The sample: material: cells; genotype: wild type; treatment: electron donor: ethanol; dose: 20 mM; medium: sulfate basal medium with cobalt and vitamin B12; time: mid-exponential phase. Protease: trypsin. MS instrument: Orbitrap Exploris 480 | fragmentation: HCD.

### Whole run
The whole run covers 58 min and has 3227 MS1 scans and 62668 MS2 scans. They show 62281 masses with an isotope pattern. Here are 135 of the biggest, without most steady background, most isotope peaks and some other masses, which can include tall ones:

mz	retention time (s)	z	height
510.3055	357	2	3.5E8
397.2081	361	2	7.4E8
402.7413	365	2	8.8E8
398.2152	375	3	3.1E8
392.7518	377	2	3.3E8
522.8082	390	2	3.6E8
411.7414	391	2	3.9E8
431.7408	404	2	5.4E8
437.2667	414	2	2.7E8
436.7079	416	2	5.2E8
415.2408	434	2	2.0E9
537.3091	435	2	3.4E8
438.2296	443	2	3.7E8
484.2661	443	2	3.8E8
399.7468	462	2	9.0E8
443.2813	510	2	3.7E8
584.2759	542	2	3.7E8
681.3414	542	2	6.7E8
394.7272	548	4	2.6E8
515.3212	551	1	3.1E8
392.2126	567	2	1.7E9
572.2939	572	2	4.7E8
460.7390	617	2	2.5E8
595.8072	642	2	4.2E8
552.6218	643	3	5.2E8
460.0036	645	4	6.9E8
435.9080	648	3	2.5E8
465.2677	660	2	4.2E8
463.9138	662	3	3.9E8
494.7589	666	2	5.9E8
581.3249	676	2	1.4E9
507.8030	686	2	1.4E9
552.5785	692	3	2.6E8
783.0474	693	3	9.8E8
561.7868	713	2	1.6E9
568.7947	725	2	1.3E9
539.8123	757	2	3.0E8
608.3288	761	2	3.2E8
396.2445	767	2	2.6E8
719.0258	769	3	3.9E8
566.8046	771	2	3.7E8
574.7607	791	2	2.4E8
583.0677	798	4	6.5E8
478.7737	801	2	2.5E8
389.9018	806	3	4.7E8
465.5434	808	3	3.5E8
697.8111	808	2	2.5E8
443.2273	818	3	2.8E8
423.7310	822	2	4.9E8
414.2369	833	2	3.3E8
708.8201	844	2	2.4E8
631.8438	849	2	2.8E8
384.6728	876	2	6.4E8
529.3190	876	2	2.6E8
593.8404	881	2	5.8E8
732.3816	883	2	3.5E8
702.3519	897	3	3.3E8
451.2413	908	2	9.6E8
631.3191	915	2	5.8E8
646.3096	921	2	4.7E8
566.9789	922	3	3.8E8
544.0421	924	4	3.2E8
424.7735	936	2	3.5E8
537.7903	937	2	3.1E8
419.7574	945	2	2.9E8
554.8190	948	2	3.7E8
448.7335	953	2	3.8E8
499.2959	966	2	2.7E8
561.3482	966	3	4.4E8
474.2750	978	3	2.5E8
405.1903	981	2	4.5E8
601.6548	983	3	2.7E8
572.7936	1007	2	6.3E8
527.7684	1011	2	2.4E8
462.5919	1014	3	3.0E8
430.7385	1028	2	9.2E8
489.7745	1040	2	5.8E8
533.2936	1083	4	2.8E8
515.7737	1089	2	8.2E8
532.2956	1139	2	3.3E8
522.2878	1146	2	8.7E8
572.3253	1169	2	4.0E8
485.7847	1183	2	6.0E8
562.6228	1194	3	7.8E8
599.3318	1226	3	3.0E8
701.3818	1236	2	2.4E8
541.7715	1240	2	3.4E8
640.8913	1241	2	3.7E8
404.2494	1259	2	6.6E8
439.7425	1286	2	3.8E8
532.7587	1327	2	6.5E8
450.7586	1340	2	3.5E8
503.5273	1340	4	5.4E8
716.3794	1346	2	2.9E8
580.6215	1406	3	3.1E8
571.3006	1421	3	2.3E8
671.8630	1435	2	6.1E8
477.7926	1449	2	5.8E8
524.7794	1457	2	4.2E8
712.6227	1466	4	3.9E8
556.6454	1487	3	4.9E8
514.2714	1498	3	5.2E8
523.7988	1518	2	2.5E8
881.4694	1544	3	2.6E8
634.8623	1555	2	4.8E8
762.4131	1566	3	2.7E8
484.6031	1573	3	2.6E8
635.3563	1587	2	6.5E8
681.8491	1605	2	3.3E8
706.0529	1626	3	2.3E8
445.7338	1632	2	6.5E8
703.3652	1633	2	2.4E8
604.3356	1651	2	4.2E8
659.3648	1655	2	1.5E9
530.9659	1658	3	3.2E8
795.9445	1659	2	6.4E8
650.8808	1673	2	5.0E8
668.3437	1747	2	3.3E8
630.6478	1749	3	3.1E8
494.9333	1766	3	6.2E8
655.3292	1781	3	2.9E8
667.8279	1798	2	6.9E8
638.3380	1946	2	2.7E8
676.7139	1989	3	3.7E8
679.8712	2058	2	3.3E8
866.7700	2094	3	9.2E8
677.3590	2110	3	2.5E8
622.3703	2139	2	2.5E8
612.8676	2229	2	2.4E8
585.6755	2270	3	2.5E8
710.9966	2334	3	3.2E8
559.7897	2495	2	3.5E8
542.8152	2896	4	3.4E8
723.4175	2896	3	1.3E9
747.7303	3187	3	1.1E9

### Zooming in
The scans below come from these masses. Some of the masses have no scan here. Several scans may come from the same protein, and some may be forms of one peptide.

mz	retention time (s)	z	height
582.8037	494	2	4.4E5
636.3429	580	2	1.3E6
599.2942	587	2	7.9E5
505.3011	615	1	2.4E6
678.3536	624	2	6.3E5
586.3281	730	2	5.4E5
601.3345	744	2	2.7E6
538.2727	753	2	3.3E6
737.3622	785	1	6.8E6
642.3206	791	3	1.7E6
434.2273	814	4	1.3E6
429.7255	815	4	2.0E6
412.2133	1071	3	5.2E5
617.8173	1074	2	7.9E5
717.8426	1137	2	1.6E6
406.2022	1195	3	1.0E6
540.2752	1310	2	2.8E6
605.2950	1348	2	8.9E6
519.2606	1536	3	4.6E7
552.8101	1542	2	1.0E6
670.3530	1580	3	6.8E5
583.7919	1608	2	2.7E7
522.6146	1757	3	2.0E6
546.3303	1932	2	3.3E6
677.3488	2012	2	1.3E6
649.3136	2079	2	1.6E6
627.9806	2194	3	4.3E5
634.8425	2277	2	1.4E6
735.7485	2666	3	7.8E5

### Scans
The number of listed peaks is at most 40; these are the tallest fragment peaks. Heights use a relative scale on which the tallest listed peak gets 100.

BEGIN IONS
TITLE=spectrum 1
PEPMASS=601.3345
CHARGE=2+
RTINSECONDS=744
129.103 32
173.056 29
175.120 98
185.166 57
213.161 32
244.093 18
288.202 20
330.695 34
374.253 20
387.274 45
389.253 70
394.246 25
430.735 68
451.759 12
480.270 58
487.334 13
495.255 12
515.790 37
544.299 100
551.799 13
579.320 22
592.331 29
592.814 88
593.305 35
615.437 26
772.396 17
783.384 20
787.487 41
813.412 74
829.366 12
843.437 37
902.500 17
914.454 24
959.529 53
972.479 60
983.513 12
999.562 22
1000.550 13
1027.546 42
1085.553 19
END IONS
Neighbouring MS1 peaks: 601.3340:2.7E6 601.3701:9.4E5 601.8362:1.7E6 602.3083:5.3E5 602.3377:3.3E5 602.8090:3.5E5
Peak annotations: {"y1+": 175.120, "a2+": 185.166, "b2+": 213.161, "y2+": 288.202, "y5++": 330.695, "y3+": 389.253, "y7++": 430.735, "y8++": 495.255, "y9++": 551.799, "p-H2O++": 592.331, "p-NH3++": 592.814, "y6-NH3+": 772.396, "b7+": 813.412, "y7-NH3+": 843.437, "b8+": 914.454, "y8-NH3+": 972.479, "b9+": 1027.546}
Call: VLEAERDTLR
How sure: confident
From: histidine kinase (C3Y92_18755, A0A4P6HPX3, Solidesulfovibrio carbinolicus)

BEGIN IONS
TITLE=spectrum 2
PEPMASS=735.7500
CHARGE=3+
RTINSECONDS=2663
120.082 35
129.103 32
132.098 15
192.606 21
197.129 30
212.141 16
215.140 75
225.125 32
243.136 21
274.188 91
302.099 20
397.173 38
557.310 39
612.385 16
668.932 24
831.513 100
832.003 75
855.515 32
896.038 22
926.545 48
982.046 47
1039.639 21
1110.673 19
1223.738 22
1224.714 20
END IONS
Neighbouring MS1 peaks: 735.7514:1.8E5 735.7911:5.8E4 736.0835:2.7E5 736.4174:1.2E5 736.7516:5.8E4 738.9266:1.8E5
Peak annotations: {"a2+": 215.140, "b2-H2O+": 225.125, "b2+": 243.136, "y2+": 274.188, "GDE internal": 302.099, "b4-H2O+": 397.173, "y5+": 557.310, "y12++": 612.385, "y13++": 668.932, "y16++": 831.513, "y8+": 855.515, "y17++": 896.038, "y9+": 926.545, "y19++": 982.046, "y10+": 1039.639, "y11+": 1110.673, "y12+": 1223.738}
Call: ELGDEPDILLALAGKLPADVR
How sure: confident
From: histidine kinase (C3Y92_18755, A0A4P6HPX3, Solidesulfovibrio carbinolicus)

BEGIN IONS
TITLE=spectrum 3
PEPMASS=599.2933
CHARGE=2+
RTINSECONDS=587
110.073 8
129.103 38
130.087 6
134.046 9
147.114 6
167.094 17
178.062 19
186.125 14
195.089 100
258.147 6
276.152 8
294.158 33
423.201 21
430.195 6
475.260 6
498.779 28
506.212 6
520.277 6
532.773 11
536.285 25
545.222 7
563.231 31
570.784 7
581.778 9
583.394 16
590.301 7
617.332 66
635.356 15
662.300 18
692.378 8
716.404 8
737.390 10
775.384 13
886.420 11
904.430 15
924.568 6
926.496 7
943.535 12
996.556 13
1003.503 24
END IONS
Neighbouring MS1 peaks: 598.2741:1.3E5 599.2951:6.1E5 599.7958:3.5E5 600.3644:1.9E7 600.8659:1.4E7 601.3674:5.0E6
Peak annotations: {"imm(H)": 110.073, "y1+": 134.046, "a2+": 167.094, "GK internal": 186.125, "b2+": 195.089, "KE internal": 258.147, "b3+": 294.158, "b4+": 423.201, "GKED internal": 430.195, "b9++": 475.260, "y4+": 506.212, "b10++": 532.773, "b5+": 536.285, "y5-H2O+": 545.222, "y5+": 563.231, "y10++": 570.784, "b6+": 635.356, "y6+": 662.300, "b7+": 692.378, "y7+": 775.384, "y8-H2O+": 886.420, "y8+": 904.430, "y9+": 1003.503}
Call: GHVELVGKEDD
How sure: confident
From: [Fe-S]-binding protein (C3Y92_12720, A0A4P6HLM2, Solidesulfovibrio carbinolicus)

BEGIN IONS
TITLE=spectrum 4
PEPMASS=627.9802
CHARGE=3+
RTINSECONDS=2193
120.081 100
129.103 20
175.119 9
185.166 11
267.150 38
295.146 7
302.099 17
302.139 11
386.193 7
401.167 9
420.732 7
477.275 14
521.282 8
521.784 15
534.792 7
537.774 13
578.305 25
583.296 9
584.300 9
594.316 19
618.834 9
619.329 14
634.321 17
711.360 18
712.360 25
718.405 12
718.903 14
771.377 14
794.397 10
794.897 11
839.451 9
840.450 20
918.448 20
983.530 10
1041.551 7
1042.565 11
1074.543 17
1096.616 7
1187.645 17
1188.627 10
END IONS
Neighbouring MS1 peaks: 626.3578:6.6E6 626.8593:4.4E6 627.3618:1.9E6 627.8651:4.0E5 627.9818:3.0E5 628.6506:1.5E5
Peak annotations: {"imm(F)": 120.081, "y1+": 175.119, "a2+": 267.150, "b2+": 295.146, "DDA internal": 302.099, "TAE internal": 302.139, "y7++": 386.193, "DDAV internal": 401.167, "y10++": 537.774, "y11++": 594.316, "y6+": 634.321, "y7+": 771.377, "y15++": 794.397, "y15++ 13C": 794.897, "y8+": 918.448, "y10+": 1074.543}
Call: FFDDAVLGVFHTTAEGR
How sure: probable
From: histidine kinase (C3Y92_18755, A0A4P6HPX3, Solidesulfovibrio carbinolicus)

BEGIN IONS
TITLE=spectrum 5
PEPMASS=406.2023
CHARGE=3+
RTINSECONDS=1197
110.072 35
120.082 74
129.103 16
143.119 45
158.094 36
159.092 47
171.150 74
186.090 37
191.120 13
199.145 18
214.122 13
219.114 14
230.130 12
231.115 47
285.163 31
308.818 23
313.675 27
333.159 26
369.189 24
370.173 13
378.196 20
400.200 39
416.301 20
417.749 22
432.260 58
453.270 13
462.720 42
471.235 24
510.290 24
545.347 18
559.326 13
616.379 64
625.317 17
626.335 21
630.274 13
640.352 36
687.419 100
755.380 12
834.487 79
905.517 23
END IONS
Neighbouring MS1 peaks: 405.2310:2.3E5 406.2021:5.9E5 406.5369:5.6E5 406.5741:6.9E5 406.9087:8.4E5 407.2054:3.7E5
Peak annotations: {"imm(H)": 110.072, "imm(F)": 120.082, "y1-NH3+": 158.094, "imm(W)": 159.092, "y5++": 285.163, "y6++": 313.675, "y7-H2O++": 369.189, "y7++": 378.196, "p-H2O+++": 400.200, "y4+": 432.260, "y8-NH3++": 462.720, "y8++": 471.235, "y6+": 626.335, "b5-H2O+": 630.274, "y7+": 755.380}
Call: QFWEGHGLSR
How sure: confident
From: BREX-3 system phosphatase PglZ (pglZ, A0A4P6HJP2, Solidesulfovibrio carbinolicus)
Another precursor seems to contribute: VVNAFAAELRK [z=3] - b2+ 199.145, y3+ 416.301, y4+ 545.347, y5+ 616.379, y6+ 687.419, y7+ 834.487

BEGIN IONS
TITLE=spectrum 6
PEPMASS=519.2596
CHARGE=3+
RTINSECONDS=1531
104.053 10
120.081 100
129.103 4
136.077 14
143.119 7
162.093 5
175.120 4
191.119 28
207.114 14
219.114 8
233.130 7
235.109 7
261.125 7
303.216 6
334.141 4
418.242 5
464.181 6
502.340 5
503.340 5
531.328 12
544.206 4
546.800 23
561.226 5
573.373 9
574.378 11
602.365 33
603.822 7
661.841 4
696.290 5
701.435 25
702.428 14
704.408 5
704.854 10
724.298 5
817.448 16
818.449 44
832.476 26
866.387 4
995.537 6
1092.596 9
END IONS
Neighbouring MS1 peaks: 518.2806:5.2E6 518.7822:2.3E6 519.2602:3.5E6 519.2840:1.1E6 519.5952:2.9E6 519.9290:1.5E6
Peak annotations: {"imm(M)": 104.053, "imm(F)": 120.081, "y1-H2O+": 129.103, "imm(Y)": 136.077, "a2+": 207.114, "PY-CO internal": 233.130, "b2+": 235.109, "PY internal": 261.125, "y2+": 303.216, "y3+": 418.242, "b4+": 464.181, "y4+": 531.328, "b5-NH3+": 544.206, "y9++": 546.800, "y5+": 602.365, "y10++": 603.822, "y6+": 701.435, "y12++": 704.854, "b6+": 724.298, "y7+": 832.476, "y8+": 995.537, "y9+": 1092.596}
Call: FSDNPYMVALDRK
How sure: confident
From: [Fe-S]-binding protein (C3Y92_12720, A0A4P6HLM2, Solidesulfovibrio carbinolicus)
Another precursor seems to contribute: AFDEATILR [z=2] - y1+ 175.120, b2+ 219.114, b3+ 334.141, y4+ 502.340, y5+ 573.373, y7+ 817.448

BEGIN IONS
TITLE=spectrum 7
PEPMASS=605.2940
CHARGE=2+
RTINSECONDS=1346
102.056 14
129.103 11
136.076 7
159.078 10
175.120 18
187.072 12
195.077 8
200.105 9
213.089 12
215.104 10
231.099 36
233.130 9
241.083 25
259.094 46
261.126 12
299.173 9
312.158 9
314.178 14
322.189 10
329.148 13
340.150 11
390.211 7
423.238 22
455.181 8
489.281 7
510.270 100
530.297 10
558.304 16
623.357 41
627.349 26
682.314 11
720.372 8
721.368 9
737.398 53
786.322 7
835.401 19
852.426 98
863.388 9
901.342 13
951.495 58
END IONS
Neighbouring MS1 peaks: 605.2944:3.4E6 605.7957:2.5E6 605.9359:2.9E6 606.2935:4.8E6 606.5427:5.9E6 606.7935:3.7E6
Peak annotations: {"a1+": 102.056, "y1+": 175.120, "VD internal": 215.104, "a2+": 231.099, "b2-H2O+": 241.083, "b2+": 259.094, "y2+": 322.189, "VDN internal": 329.148, "b3-H2O+": 340.150, "y3+": 423.238, "b4-H2O+": 455.181, "y4+": 510.270, "y5+": 623.357, "b6-H2O+": 682.314, "y6-NH3+": 720.372, "y6+": 737.398, "y7-NH3+": 835.401, "y7+": 852.426, "y8+": 951.495}
Call: EEVDNLSTFR
How sure: confident
From: [Fe-S]-binding protein (C3Y92_12720, A0A4P6HLM2, Solidesulfovibrio carbinolicus)

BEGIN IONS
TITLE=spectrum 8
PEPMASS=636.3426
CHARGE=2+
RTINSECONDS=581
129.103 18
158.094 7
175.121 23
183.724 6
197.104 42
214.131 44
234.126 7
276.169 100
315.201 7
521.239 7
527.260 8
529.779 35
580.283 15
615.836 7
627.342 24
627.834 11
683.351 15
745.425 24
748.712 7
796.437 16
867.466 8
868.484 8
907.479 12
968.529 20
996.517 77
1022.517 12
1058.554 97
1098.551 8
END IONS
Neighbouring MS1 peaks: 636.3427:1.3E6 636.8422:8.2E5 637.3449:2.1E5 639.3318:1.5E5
Peak annotations: {"y1-NH3+": 158.094, "y1+": 175.121, "b2-NH3+": 197.104, "b2+": 214.131, "y2+": 276.169, "b5+": 527.260, "y10++": 529.779, "p-H2O++": 627.342, "p-NH3++": 627.834, "b7+": 683.351, "y7+": 745.425, "b8+": 796.437, "b9+": 867.466, "b10+": 996.517, "y10+": 1058.554}
Call: GRPSEGVIAETR
How sure: confident
From: BREX-3 system phosphatase PglZ (pglZ, A0A4P6HJP2, Solidesulfovibrio carbinolicus)

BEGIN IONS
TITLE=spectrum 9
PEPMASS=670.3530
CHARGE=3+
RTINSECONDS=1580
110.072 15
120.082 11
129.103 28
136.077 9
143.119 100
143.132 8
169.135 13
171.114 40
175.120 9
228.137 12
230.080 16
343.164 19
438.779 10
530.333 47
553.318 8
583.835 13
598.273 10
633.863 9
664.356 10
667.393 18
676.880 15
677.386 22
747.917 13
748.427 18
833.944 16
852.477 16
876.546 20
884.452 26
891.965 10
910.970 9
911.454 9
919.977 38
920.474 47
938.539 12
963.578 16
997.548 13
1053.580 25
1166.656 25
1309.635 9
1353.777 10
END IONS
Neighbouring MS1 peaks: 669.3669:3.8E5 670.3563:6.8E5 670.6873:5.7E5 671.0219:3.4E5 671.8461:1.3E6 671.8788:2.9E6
Peak annotations: {"imm(H)": 110.072, "y1-H2O+": 129.103, "a2+": 143.119, "b2+": 171.114, "b3+": 228.137, "GDG internal": 230.080, "b4+": 343.164, "y5+": 530.333, "y11++": 583.835, "p-H2O+++": 664.356, "y6+": 667.393, "y13++": 676.880, "y13++ 13C": 677.386, "y15++": 747.917, "y17++": 833.944, "y19-H2O++": 910.970, "y19-NH3++": 911.454, "y19++": 919.977, "y19++ 13C": 920.474, "y9+": 938.539, "y10+": 1053.580, "y11+": 1166.656}
Call: GLGDGDAASVLDSAIHPGKTK
How sure: confident
From: BREX-3 system phosphatase PglZ (pglZ, A0A4P6HJP2, Solidesulfovibrio carbinolicus)

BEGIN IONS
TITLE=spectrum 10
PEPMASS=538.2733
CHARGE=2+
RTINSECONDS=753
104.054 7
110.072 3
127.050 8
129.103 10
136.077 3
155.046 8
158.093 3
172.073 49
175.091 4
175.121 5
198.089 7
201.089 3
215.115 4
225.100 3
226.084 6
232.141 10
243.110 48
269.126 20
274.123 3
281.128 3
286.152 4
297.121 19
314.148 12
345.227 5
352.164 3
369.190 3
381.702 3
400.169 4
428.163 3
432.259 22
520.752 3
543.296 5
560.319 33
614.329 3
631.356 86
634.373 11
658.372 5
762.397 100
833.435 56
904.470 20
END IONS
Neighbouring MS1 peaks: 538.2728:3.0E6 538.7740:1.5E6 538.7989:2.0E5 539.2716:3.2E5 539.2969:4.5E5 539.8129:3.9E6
Peak annotations: {"imm(M)": 104.054, "b2-NH3+": 155.046, "y1-NH3+": 158.093, "b2+": 172.073, "y1+": 175.121, "a3+": 215.115, "b3-H2O+": 225.100, "b3-NH3+": 226.084, "y2+": 232.141, "b3+": 243.110, "AAM internal": 274.123, "a4+": 286.152, "b4-NH3+": 297.121, "b4+": 314.148, "y3+": 345.227, "y7++": 381.702, "b5-NH3+": 428.163, "y4+": 432.259, "y5-NH3+": 543.296, "y5+": 560.319, "y6-NH3+": 614.329, "y6+": 631.356, "y7+": 762.397, "y8+": 833.435, "y9+": 904.470}
Call: GNAAMAQSLGR
How sure: confident
From: histidine kinase (C3Y92_18755, A0A4P6HPX3, Solidesulfovibrio carbinolicus)

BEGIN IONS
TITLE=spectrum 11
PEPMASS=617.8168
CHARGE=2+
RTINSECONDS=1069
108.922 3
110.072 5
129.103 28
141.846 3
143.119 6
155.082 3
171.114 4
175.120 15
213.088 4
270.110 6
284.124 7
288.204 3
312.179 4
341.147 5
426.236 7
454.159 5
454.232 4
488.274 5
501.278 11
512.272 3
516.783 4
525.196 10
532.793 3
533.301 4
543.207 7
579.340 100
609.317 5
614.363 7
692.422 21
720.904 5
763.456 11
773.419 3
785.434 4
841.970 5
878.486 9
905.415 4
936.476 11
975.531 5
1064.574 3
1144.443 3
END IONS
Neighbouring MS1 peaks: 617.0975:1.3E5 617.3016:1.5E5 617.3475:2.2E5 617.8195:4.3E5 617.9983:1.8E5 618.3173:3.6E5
Peak annotations: {"imm(H)": 110.072, "GL-CO internal": 143.119, "GP internal": 155.082, "GL internal": 171.114, "y1+": 175.120, "PD internal": 213.088, "DGP internal": 270.110, "PDA internal": 284.124, "y2+": 312.179, "GPDA internal": 341.147, "b5-H2O+": 454.159, "y9++": 488.274, "y10++": 516.783, "b6-H2O+": 525.196, "b6+": 543.207, "y5+": 579.340, "y6+": 692.422, "y7+": 763.456, "y8+": 878.486, "y9+": 975.531}
Call: SDGPDALPGLHR
How sure: confident
From: histidine kinase (C3Y92_18755, A0A4P6HPX3, Solidesulfovibrio carbinolicus)

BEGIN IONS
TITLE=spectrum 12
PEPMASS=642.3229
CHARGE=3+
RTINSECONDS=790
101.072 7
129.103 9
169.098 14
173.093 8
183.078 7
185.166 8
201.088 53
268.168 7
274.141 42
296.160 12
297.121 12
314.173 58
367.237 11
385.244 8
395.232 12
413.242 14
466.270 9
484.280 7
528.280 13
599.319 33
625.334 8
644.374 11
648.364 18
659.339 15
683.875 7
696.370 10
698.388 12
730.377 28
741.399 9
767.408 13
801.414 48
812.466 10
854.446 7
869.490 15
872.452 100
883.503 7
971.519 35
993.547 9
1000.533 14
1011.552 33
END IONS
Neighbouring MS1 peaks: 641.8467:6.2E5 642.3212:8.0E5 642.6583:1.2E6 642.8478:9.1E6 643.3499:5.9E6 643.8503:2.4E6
Peak annotations: {"imm(Q)": 101.072, "y1-H2O+": 129.103, "APV internal": 268.168, "y3-NH3+": 274.141, "b3-H2O+": 297.121, "y6-NH3++": 314.173, "APVV internal": 367.237, "y6+": 644.374, "y13++": 648.364, "y14++": 683.875, "y7-NH3+": 698.388, "y15++": 741.399, "y8+": 812.466, "y9+": 869.490, "y10+": 1000.533}
Call: EGQEDAPVVMGPAPQKGSK
How sure: probable
From: [Fe-S]-binding protein (C3Y92_12720, A0A4P6HLM2, Solidesulfovibrio carbinolicus)
Another precursor seems to contribute: EALVAAAKEQPAS [z=2] - b2+ 201.088, b4+ 413.242, b5+ 484.280, y6+ 659.339, y7+ 730.377, y8+ 801.414, y9+ 872.452, y10+ 971.519, b10+ 1011.552

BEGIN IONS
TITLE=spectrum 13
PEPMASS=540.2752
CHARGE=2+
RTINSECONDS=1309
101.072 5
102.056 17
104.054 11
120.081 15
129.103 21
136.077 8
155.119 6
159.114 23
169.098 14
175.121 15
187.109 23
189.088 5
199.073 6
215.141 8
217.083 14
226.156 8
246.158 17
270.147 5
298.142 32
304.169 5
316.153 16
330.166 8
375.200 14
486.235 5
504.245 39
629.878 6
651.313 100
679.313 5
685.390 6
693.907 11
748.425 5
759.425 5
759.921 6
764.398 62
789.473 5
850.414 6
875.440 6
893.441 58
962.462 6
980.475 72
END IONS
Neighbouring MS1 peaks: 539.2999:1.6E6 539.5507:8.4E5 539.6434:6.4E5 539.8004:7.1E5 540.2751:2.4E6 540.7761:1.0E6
Peak annotations: {"imm(E)": 102.056, "imm(F)": 120.081, "a2+": 159.114, "b2-H2O+": 169.098, "y1+": 175.121, "b2+": 187.109, "SE-CO internal": 189.088, "SE-H2O internal": 199.073, "SE internal": 217.083, "y2+": 246.158, "b3-H2O+": 298.142, "b3+": 316.153, "SEL internal": 330.166, "y3+": 375.200, "y4-H2O+": 486.235, "y4+": 504.245, "y5+": 651.313, "y6+": 764.398, "y7+": 893.441, "y8-H2O+": 962.462, "y8+": 980.475}
Call: VSELFEEAR
How sure: confident
From: [Fe-S]-binding protein (C3Y92_12720, A0A4P6HLM2, Solidesulfovibrio carbinolicus)

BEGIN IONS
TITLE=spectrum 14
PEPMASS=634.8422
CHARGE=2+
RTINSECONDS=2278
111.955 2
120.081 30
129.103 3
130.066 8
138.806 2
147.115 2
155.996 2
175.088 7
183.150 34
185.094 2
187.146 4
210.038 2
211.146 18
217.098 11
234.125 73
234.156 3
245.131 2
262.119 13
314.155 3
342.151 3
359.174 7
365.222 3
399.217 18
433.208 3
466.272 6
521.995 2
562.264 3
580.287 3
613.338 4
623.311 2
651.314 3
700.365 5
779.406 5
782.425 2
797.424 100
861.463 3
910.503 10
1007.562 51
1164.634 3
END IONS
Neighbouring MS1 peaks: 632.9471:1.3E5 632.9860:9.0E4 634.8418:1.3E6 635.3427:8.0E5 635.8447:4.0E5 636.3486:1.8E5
Peak annotations: {"imm(F)": 120.081, "y1-H2O+": 129.103, "y1+": 147.115, "PL-CO internal": 183.150, "PS internal": 185.094, "PL internal": 211.146, "a2+": 234.125, "FP internal": 245.131, "b2+": 262.119, "b3-NH3+": 342.151, "b3+": 359.174, "y3+": 365.222, "y7++": 399.217, "PSFT internal": 433.208, "y4+": 466.272, "y5+": 613.338, "PSFTFA internal": 651.314, "y6+": 700.365, "y7-H2O+": 779.406, "y7+": 797.424, "y8+": 910.503, "y9+": 1007.562}
Call: NFPLPSFTFAK
How sure: confident
From: histidine kinase (C3Y92_18755, A0A4P6HPX3, Solidesulfovibrio carbinolicus)

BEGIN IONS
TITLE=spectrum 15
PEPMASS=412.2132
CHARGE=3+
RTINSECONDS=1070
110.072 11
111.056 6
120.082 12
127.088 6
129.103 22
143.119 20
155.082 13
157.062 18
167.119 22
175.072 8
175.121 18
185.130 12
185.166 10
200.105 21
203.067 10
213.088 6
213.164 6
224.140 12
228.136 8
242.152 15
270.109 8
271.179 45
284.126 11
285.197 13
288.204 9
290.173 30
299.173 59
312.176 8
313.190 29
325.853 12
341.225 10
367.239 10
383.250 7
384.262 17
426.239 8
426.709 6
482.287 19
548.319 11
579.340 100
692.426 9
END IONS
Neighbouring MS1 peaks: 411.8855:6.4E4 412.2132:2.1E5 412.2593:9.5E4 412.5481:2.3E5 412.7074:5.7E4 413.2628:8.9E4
The same neutral mass as scan 11, in a different charge state and at about the same time. Shared peaks include scan 11's y1+, y2+, y5+ and y6+.
Peak annotations: {"imm(H)": 110.072, "a2+": 175.072, "y1+": 175.121, "b2+": 203.067, "DGP internal": 270.109, "PDA internal": 284.126, "y5++": 290.173, "y2+": 312.176, "y9+++": 325.853, "y4+": 482.287, "y5+": 579.340, "y6+": 692.426}
Call: SDGPDALPGLHR
How sure: confident
From: histidine kinase (C3Y92_18755, A0A4P6HPX3, Solidesulfovibrio carbinolicus)

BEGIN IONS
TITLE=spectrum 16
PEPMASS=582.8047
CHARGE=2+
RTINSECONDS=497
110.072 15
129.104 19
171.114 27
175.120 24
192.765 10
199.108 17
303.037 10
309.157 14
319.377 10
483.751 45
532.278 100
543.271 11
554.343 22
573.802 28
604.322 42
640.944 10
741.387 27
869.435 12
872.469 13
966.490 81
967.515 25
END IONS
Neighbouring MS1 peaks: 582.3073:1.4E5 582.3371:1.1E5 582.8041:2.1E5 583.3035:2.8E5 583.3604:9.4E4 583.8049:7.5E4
Peak annotations: {"imm(H)": 110.072, "a2+": 171.114, "y1+": 175.120, "b2+": 199.108, "y8++": 483.751, "y9++": 532.278, "b5-H2O+": 543.271, "p-H2O++": 573.802, "y5+": 604.322, "y6+": 741.387, "y7+": 869.435, "y8+": 966.490}
Call: TPPQHPFGQR
How sure: confident
From: histidine kinase (C3Y92_18755, A0A4P6HPX3, Solidesulfovibrio carbinolicus)

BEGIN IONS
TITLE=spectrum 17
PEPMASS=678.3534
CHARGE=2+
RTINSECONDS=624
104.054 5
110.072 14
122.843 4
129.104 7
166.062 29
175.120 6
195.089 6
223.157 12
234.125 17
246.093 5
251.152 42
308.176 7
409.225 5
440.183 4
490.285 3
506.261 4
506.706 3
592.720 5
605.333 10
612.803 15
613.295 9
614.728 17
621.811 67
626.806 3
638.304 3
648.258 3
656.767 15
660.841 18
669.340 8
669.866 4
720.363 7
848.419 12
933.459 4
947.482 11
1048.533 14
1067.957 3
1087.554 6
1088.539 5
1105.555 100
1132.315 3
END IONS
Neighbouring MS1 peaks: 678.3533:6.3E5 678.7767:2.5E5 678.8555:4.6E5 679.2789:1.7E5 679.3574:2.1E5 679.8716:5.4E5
Peak annotations: {"imm(H)": 110.072, "y1+": 175.120, "HG internal": 195.089, "a2+": 223.157, "b2+": 251.152, "b3+": 308.176, "b4+": 409.225, "b5-H2O+": 490.285, "y4+": 506.261, "y5+": 605.333, "y11-H2O++": 612.803, "y11-NH3++": 613.295, "y11++": 621.811, "p-H2O++": 669.340, "y6+": 720.363, "y7+": 848.419, "y8+": 947.482, "y9+": 1048.533, "y10-H2O+": 1087.554, "y10-NH3+": 1088.539, "y10+": 1105.555}
Call: IHGTVQDVTTER
How sure: confident
From: histidine kinase (C3Y92_18755, A0A4P6HPX3, Solidesulfovibrio carbinolicus)

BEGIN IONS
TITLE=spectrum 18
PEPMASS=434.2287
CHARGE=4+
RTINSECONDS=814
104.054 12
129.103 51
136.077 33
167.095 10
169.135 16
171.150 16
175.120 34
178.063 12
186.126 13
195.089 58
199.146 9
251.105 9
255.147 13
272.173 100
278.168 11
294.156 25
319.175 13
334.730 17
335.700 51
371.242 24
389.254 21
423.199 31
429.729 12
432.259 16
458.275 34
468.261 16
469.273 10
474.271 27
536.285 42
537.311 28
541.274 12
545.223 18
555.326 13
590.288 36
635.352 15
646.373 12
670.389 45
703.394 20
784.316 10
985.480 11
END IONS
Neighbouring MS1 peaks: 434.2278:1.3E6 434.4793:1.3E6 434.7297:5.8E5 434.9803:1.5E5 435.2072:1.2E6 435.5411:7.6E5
Relative to scan 3, this peptide measures about 536.31 Da heavier. The peaks in common include scan 3's b2+, b3+, b4+, b5+ and b6+.
Peak annotations: {"a2+": 167.095, "y1+": 175.120, "y3++": 186.126, "b2+": 195.089, "y2-NH3+": 255.147, "y2+": 272.173, "y5++": 278.168, "b3+": 294.156, "y3+": 371.242, "b4+": 423.199, "p-H2O++++": 429.729, "y4+": 458.275, "b5+": 536.285, "y10-H2O++": 541.274, "y5+": 555.326, "b11++": 590.288, "b6+": 635.352}
Call: GHVELVGKEDDPSVPR
How sure: confident
From: [Fe-S]-binding protein (C3Y92_12720, A0A4P6HLM2, Solidesulfovibrio carbinolicus)

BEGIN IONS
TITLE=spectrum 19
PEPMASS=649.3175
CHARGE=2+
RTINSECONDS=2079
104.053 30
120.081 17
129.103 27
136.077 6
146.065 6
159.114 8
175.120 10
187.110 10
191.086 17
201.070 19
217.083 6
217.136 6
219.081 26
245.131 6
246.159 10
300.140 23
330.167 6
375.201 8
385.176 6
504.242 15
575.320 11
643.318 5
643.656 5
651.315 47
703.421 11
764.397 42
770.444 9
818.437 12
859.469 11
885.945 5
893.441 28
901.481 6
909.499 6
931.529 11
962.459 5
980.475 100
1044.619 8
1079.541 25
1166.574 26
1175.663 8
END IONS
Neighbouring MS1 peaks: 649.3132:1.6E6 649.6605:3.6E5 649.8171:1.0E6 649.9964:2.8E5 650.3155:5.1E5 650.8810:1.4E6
Against scan 13, the neutral mass is about 218.08 Da heavier. The peaks in common include that scan's y1+, y2+, y3+, y4+, y5+, y6+, y7+ and y8+.
Peak annotations: {"imm(M)": 104.053, "imm(F)": 120.081, "SV-CO internal": 159.114, "y1+": 175.120, "SV internal": 187.110, "a2+": 191.086, "b2-H2O+": 201.070, "SE internal": 217.083, "b2+": 219.081, "y2+": 246.159, "b3-H2O+": 300.140, "SEL internal": 330.167, "y3+": 375.201, "y4+": 504.242, "y5+": 651.315, "y6+": 764.397, "y7+": 893.441, "y8-H2O+": 962.459, "y8+": 980.475, "y9+": 1079.541, "y10+": 1166.574}
Call: MSVSELFEEAR
How sure: probable
From: [Fe-S]-binding protein (C3Y92_12720, A0A4P6HLM2, Solidesulfovibrio carbinolicus)

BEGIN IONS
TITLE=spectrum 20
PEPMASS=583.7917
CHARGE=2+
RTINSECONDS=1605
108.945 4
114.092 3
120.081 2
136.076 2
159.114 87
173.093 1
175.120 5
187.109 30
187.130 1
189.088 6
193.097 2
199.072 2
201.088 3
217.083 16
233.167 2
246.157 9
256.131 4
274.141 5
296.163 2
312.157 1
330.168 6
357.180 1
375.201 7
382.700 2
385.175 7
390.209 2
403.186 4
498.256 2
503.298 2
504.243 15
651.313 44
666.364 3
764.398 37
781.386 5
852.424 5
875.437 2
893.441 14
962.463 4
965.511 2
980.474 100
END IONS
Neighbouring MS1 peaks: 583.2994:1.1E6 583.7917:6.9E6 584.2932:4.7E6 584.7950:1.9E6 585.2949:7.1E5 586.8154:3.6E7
Relative to scan 13, this peptide measures about 87.03 Da heavier. The peaks in common include scan 13's y1+, y2+, y3+, y4+, y5+, y6+, y7+ and y8+. Shifted by that mass: that scan's b2+ to 274.141 (b3+ here), b3+ to 403.186 (b4+ here).
Peak annotations: {"imm(F)": 120.081, "a2+": 159.114, "y1+": 175.120, "b2+": 187.109, "SE-CO internal": 189.088, "SE-H2O internal": 199.072, "SE internal": 217.083, "y2+": 246.157, "b3-H2O+": 256.131, "b3+": 274.141, "SEL-H2O internal": 312.157, "SEL internal": 330.168, "y3+": 375.201, "y6++": 382.700, "b4-H2O+": 385.175, "b4+": 403.186, "b5-H2O+": 498.256, "y4+": 504.243, "y5+": 651.313, "y6+": 764.398, "y7-H2O+": 875.437, "y7+": 893.441, "y8-H2O+": 962.463, "y8+": 980.474}
Call: SVSELFEEAR
How sure: confident
From: [Fe-S]-binding protein (C3Y92_12720, A0A4P6HLM2, Solidesulfovibrio carbinolicus)
Another precursor seems to contribute: EALADYLQSR [z=2] - b2+ 201.088, y3+ 390.209, y4+ 503.298, y5+ 666.364, y6+ 781.386, y7+ 852.424, y8+ 965.511

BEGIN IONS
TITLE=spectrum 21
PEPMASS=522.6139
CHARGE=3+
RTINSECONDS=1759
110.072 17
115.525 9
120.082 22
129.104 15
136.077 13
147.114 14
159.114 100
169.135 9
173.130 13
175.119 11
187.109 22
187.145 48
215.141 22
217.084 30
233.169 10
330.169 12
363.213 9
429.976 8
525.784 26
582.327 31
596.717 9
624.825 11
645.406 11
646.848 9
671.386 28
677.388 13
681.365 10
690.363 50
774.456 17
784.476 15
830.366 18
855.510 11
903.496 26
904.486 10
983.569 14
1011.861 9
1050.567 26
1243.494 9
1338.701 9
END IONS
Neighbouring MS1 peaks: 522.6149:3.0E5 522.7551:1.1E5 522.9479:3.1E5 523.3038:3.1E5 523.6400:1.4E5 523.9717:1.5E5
Relative to scan 20, this peptide measures about 399.25 Da heavier. Recurring here: that scan's b2+. Shifted by that mass, divided by the ion's charge: that scan's y2+ to 645.406 (y6+ here), y3+ to 774.456 (y7+ here), y4+ to 903.496 (y8+ here), y5+ to 1050.567 (y9+ here), y6++ to 582.327 (y10++ here).
Peak annotations: {"imm(F)": 120.082, "y1-H2O+": 129.104, "y1+": 147.114, "y3++": 159.114, "b2+": 187.109, "SE internal": 217.084, "SEL internal": 330.169, "y9++": 525.784, "y10++": 582.327, "y6+": 645.406, "y11++": 646.848, "y12-H2O++": 681.365, "y12++": 690.363, "y7+": 774.456, "y8+": 903.496, "y9+": 1050.567}
Call: SVSELFEEARTGLK
How sure: confident
From: [Fe-S]-binding protein (C3Y92_12720, A0A4P6HLM2, Solidesulfovibrio carbinolicus)
Another precursor seems to contribute: TLAEVAQAIAEAPKR [z=3] - y1+ 175.119, b2+ 215.141, y6+ 671.386, y7+ 784.476, y8+ 855.510, y9+ 983.569

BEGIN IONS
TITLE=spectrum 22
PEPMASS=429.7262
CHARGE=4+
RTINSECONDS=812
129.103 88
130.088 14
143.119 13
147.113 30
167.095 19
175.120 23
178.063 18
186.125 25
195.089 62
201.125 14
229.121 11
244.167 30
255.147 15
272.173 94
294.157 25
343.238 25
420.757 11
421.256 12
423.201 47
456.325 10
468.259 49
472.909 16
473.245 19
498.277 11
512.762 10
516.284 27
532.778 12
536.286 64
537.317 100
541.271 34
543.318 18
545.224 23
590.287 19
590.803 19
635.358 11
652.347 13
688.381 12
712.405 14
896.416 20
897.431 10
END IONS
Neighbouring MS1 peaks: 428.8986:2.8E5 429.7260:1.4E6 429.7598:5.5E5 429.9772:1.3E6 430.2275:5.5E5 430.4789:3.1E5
Against scan 18, this peptide measures about 18.01 Da lighter. Shared peaks include that scan's b3+, b4+, b5+, b6+, b11++, y1+, y2+ and y3++. Moved by the same mass: that scan's y5+ to 537.317.
Peak annotations: {"a2+": 167.095, "y1+": 175.120, "y3++": 186.125, "b2+": 195.089, "VE-CO internal": 201.125, "VE internal": 229.121, "y2-NH3+": 255.147, "y2+": 272.173, "b3+": 294.157, "b4+": 423.201, "y9++": 512.762, "b10++": 532.778, "b5+": 536.286, "y5+": 537.317, "y10++": 541.271, "b11++": 590.287, "y11++": 590.803, "b6+": 635.358, "y6+": 652.347, "y8+": 896.416}
Call: GHVELVGKEDDPS[Dehydrated]VPR
How sure: probable
From: [Fe-S]-binding protein (C3Y92_12720, A0A4P6HLM2, Solidesulfovibrio carbinolicus)

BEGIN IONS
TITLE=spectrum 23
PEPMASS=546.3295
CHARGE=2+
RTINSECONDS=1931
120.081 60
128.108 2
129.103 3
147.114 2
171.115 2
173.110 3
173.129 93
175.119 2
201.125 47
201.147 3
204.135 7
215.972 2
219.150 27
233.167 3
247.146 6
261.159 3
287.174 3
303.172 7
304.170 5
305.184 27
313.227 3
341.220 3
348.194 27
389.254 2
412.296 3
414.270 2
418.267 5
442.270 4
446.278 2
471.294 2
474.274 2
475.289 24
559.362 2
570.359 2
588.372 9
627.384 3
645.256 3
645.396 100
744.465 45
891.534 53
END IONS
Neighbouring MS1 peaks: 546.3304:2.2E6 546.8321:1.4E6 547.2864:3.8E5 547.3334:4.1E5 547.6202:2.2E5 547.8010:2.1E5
Peak annotations: {"imm(F)": 120.081, "y1-H2O+": 129.103, "y1+": 147.114, "GL internal": 171.115, "a2+": 173.129, "b2+": 201.125, "y2+": 204.135, "FV-CO internal": 219.150, "LF-CO internal": 233.167, "FV internal": 247.146, "LF internal": 261.159, "y3-H2O+": 287.174, "y3+": 305.184, "GLGI internal": 341.220, "b3+": 348.194, "y4+": 418.267, "y5+": 475.289, "y6-H2O+": 570.359, "y6+": 588.372, "y7-H2O+": 627.384, "y7+": 645.396, "y8+": 744.465, "y9+": 891.534}
Call: SLFVGLGITGK
How sure: confident
From: [Fe-S]-binding protein (C3Y92_12720, A0A4P6HLM2, Solidesulfovibrio carbinolicus)

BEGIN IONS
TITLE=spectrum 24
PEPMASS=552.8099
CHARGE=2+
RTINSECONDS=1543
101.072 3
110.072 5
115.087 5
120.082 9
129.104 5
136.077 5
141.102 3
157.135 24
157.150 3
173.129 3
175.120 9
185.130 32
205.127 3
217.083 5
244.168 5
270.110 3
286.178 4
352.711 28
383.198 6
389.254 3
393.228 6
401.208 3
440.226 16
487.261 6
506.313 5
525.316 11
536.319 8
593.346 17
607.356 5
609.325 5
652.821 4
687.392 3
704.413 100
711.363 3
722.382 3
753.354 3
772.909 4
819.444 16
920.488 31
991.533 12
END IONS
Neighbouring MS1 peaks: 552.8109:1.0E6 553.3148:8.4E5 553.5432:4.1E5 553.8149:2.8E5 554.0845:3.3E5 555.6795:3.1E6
Peak annotations: {"imm(F)": 120.082, "a2+": 157.135, "y1+": 175.120, "b2+": 185.130, "TD internal": 217.083, "b3+": 286.178, "y6++": 352.711, "b4-H2O+": 383.198, "y3+": 389.254, "b4+": 401.208, "y9-H2O++": 487.261, "y4+": 536.319, "y5+": 607.356, "y6-NH3+": 687.392, "y6+": 704.413, "y7+": 819.444, "y8+": 920.488, "y9+": 991.533}
Call: LATDPAFTLR
How sure: confident
From: histidine kinase (C3Y92_18755, A0A4P6HPX3, Solidesulfovibrio carbinolicus)

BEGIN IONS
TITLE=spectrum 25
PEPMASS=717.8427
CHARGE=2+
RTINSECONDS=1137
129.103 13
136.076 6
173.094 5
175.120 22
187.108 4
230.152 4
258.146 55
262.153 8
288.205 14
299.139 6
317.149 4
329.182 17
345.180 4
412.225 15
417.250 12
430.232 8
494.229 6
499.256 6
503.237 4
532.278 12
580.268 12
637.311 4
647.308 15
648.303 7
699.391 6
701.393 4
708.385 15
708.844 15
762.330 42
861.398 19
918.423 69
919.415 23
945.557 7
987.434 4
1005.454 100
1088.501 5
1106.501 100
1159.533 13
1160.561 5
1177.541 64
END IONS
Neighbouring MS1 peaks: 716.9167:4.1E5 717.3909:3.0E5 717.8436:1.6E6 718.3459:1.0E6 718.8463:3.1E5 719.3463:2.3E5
Peak annotations: {"AT internal": 173.094, "y1+": 175.120, "a3+": 230.152, "b3+": 258.146, "y2+": 288.205, "ATSG internal": 317.149, "b4+": 329.182, "TSGV internal": 345.180, "b5-H2O+": 412.225, "y3+": 417.250, "b5+": 430.232, "y9-H2O++": 494.229, "b6-H2O+": 499.256, "y9++": 503.237, "y4+": 532.278, "y11-H2O++": 580.268, "y5+": 647.308, "p-H2O++": 708.844, "y6+": 762.330, "y7+": 861.398, "y8+": 918.423, "y9-H2O+": 987.434, "y9+": 1005.454, "y10-H2O+": 1088.501, "y10+": 1106.501, "y11-H2O+": 1159.533, "y11+": 1177.541}
Call: SGIATSGVDDDELR
How sure: confident
From: BREX-3 system phosphatase PglZ (pglZ, A0A4P6HJP2, Solidesulfovibrio carbinolicus)

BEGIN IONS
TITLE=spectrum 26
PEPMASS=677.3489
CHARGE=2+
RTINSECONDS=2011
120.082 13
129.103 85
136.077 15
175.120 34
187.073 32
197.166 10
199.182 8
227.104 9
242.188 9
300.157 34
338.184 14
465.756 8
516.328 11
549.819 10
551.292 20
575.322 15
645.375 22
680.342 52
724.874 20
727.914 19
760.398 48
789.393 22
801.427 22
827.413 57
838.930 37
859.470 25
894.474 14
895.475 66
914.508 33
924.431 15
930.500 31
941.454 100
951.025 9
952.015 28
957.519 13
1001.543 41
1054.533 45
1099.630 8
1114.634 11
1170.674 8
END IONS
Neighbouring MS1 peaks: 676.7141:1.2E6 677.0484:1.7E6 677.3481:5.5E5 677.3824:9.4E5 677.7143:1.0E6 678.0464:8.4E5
Peak annotations: {"imm(F)": 120.082, "imm(Y)": 136.077, "y1+": 175.120, "b2+": 187.073, "b3+": 300.157, "y2+": 338.184, "y4+": 551.292, "y5+": 680.342, "y6+": 827.413, "y7-NH3+": 924.431, "y7+": 941.454, "y8+": 1054.533}
Call: EGLLNFENVYR
How sure: confident
From: histidine kinase (C3Y92_18755, A0A4P6HPX3, Solidesulfovibrio carbinolicus)
Another precursor seems to contribute: KIGFEPELLAAVDEVNKR [z=3] - b2+ 242.188, y4+ 516.328, b5+ 575.322, y5+ 645.375, y6+ 760.398, y7+ 859.470, b8+ 914.508, y9+ 1001.543, y10+ 1114.634

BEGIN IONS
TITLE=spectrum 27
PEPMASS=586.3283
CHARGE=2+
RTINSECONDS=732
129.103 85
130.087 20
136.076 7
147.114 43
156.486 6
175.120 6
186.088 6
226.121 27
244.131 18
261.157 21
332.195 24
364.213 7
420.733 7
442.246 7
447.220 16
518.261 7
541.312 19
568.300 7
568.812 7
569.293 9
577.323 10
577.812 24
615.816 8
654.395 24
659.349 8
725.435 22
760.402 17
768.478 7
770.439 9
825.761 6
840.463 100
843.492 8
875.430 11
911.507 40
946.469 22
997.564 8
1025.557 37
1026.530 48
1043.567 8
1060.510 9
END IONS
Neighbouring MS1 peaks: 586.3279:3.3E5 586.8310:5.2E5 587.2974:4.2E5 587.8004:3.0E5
Peak annotations: {"y1-H2O+": 129.103, "y1-NH3+": 130.087, "y1+": 147.114, "AN internal": 186.088, "y2-NH3+": 244.131, "y2+": 261.157, "y3+": 332.195, "b8++": 420.733, "b4+": 442.246, "y4+": 447.220, "y5+": 518.261, "b5+": 541.312, "p-H2O++": 577.323, "p-NH3++": 577.812, "b6+": 654.395, "b7+": 725.435, "b8+": 840.463, "y8+": 843.492, "b9+": 911.507, "b10+": 1025.557}
Call: GRDLVLADANK
How sure: confident
From: histidine kinase (C3Y92_18755, A0A4P6HPX3, Solidesulfovibrio carbinolicus)
Another precursor seems to contribute: INADTENIGAR [z=2] - y1+ 175.120, y6+ 659.349, y7+ 760.402, y8+ 875.430, y9+ 946.469, y10+ 1060.510

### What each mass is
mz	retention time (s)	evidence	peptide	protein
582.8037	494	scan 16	TPPQHPFGQR	histidine kinase (A0A4P6HPX3)
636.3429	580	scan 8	GRPSEGVIAETR	pglZ
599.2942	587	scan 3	GHVELVGKEDD	[Fe-S]-binding protein (A0A4P6HLM2)
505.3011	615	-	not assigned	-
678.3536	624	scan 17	IHGTVQDVTTER	histidine kinase (A0A4P6HPX3)
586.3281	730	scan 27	GRDLVLADANK	histidine kinase (A0A4P6HPX3)
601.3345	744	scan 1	VLEAERDTLR	histidine kinase (A0A4P6HPX3)
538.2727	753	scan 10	GNAAMAQSLGR	histidine kinase (A0A4P6HPX3)
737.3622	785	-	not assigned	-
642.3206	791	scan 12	EGQEDAPVVMGPAPQKGSK	[Fe-S]-binding protein (A0A4P6HLM2)
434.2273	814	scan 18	GHVELVGKEDDPSVPR	[Fe-S]-binding protein (A0A4P6HLM2)
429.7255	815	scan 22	GHVELVGKEDDPS[Dehydrated]VPR	[Fe-S]-binding protein (A0A4P6HLM2)
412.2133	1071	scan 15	SDGPDALPGLHR	histidine kinase (A0A4P6HPX3)
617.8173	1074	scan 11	SDGPDALPGLHR	histidine kinase (A0A4P6HPX3)
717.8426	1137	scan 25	SGIATSGVDDDELR	pglZ
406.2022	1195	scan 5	QFWEGHGLSR	pglZ
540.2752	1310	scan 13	VSELFEEAR	[Fe-S]-binding protein (A0A4P6HLM2)
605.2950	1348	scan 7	EEVDNLSTFR	[Fe-S]-binding protein (A0A4P6HLM2)
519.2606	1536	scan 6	FSDNPYMVALDRK	[Fe-S]-binding protein (A0A4P6HLM2)
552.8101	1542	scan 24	LATDPAFTLR	histidine kinase (A0A4P6HPX3)
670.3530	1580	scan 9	GLGDGDAASVLDSAIHPGKTK	pglZ
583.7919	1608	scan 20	SVSELFEEAR	[Fe-S]-binding protein (A0A4P6HLM2)
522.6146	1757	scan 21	SVSELFEEARTGLK	[Fe-S]-binding protein (A0A4P6HLM2)
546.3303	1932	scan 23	SLFVGLGITGK	[Fe-S]-binding protein (A0A4P6HLM2)
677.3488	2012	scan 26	EGLLNFENVYR	histidine kinase (A0A4P6HPX3)
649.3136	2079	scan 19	MSVSELFEEAR	[Fe-S]-binding protein (A0A4P6HLM2)
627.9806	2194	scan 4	FFDDAVLGVFHTTAEGR	histidine kinase (A0A4P6HPX3)
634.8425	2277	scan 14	NFPLPSFTFAK	histidine kinase (A0A4P6HPX3)
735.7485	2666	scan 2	ELGDEPDILLALAGKLPADVR	histidine kinase (A0A4P6HPX3)

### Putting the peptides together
- Scans 1, 2, 4, 10, 11, 14, 15, 16, 17, 24, 26 and 27: 11 peptides of histidine kinase (C3Y92_18755, A0A4P6HPX3, Solidesulfovibrio carbinolicus). These scans cover residues 2-11, 20-29, 64-84, 223-234, 381-403, 491-507, 556-566, 621-631, 633-643 and 855-864 of its 983 residues.
- Scans 3, 6, 7, 12, 13, 18, 19, 20, 21, 22 and 23: 10 peptides of [Fe-S]-binding protein (C3Y92_12720, A0A4P6HLM2, Solidesulfovibrio carbinolicus). These scans cover residues 1-26, 40-65, 91-109 and 138-150 of its 167 residues.
- Scans 5, 8, 9 and 25: 4 peptides of BREX-3 system phosphatase PglZ (pglZ, A0A4P6HJP2, Solidesulfovibrio carbinolicus). These scans cover residues 288-301, 475-484, 492-512 and 577-588 of its 664 residues.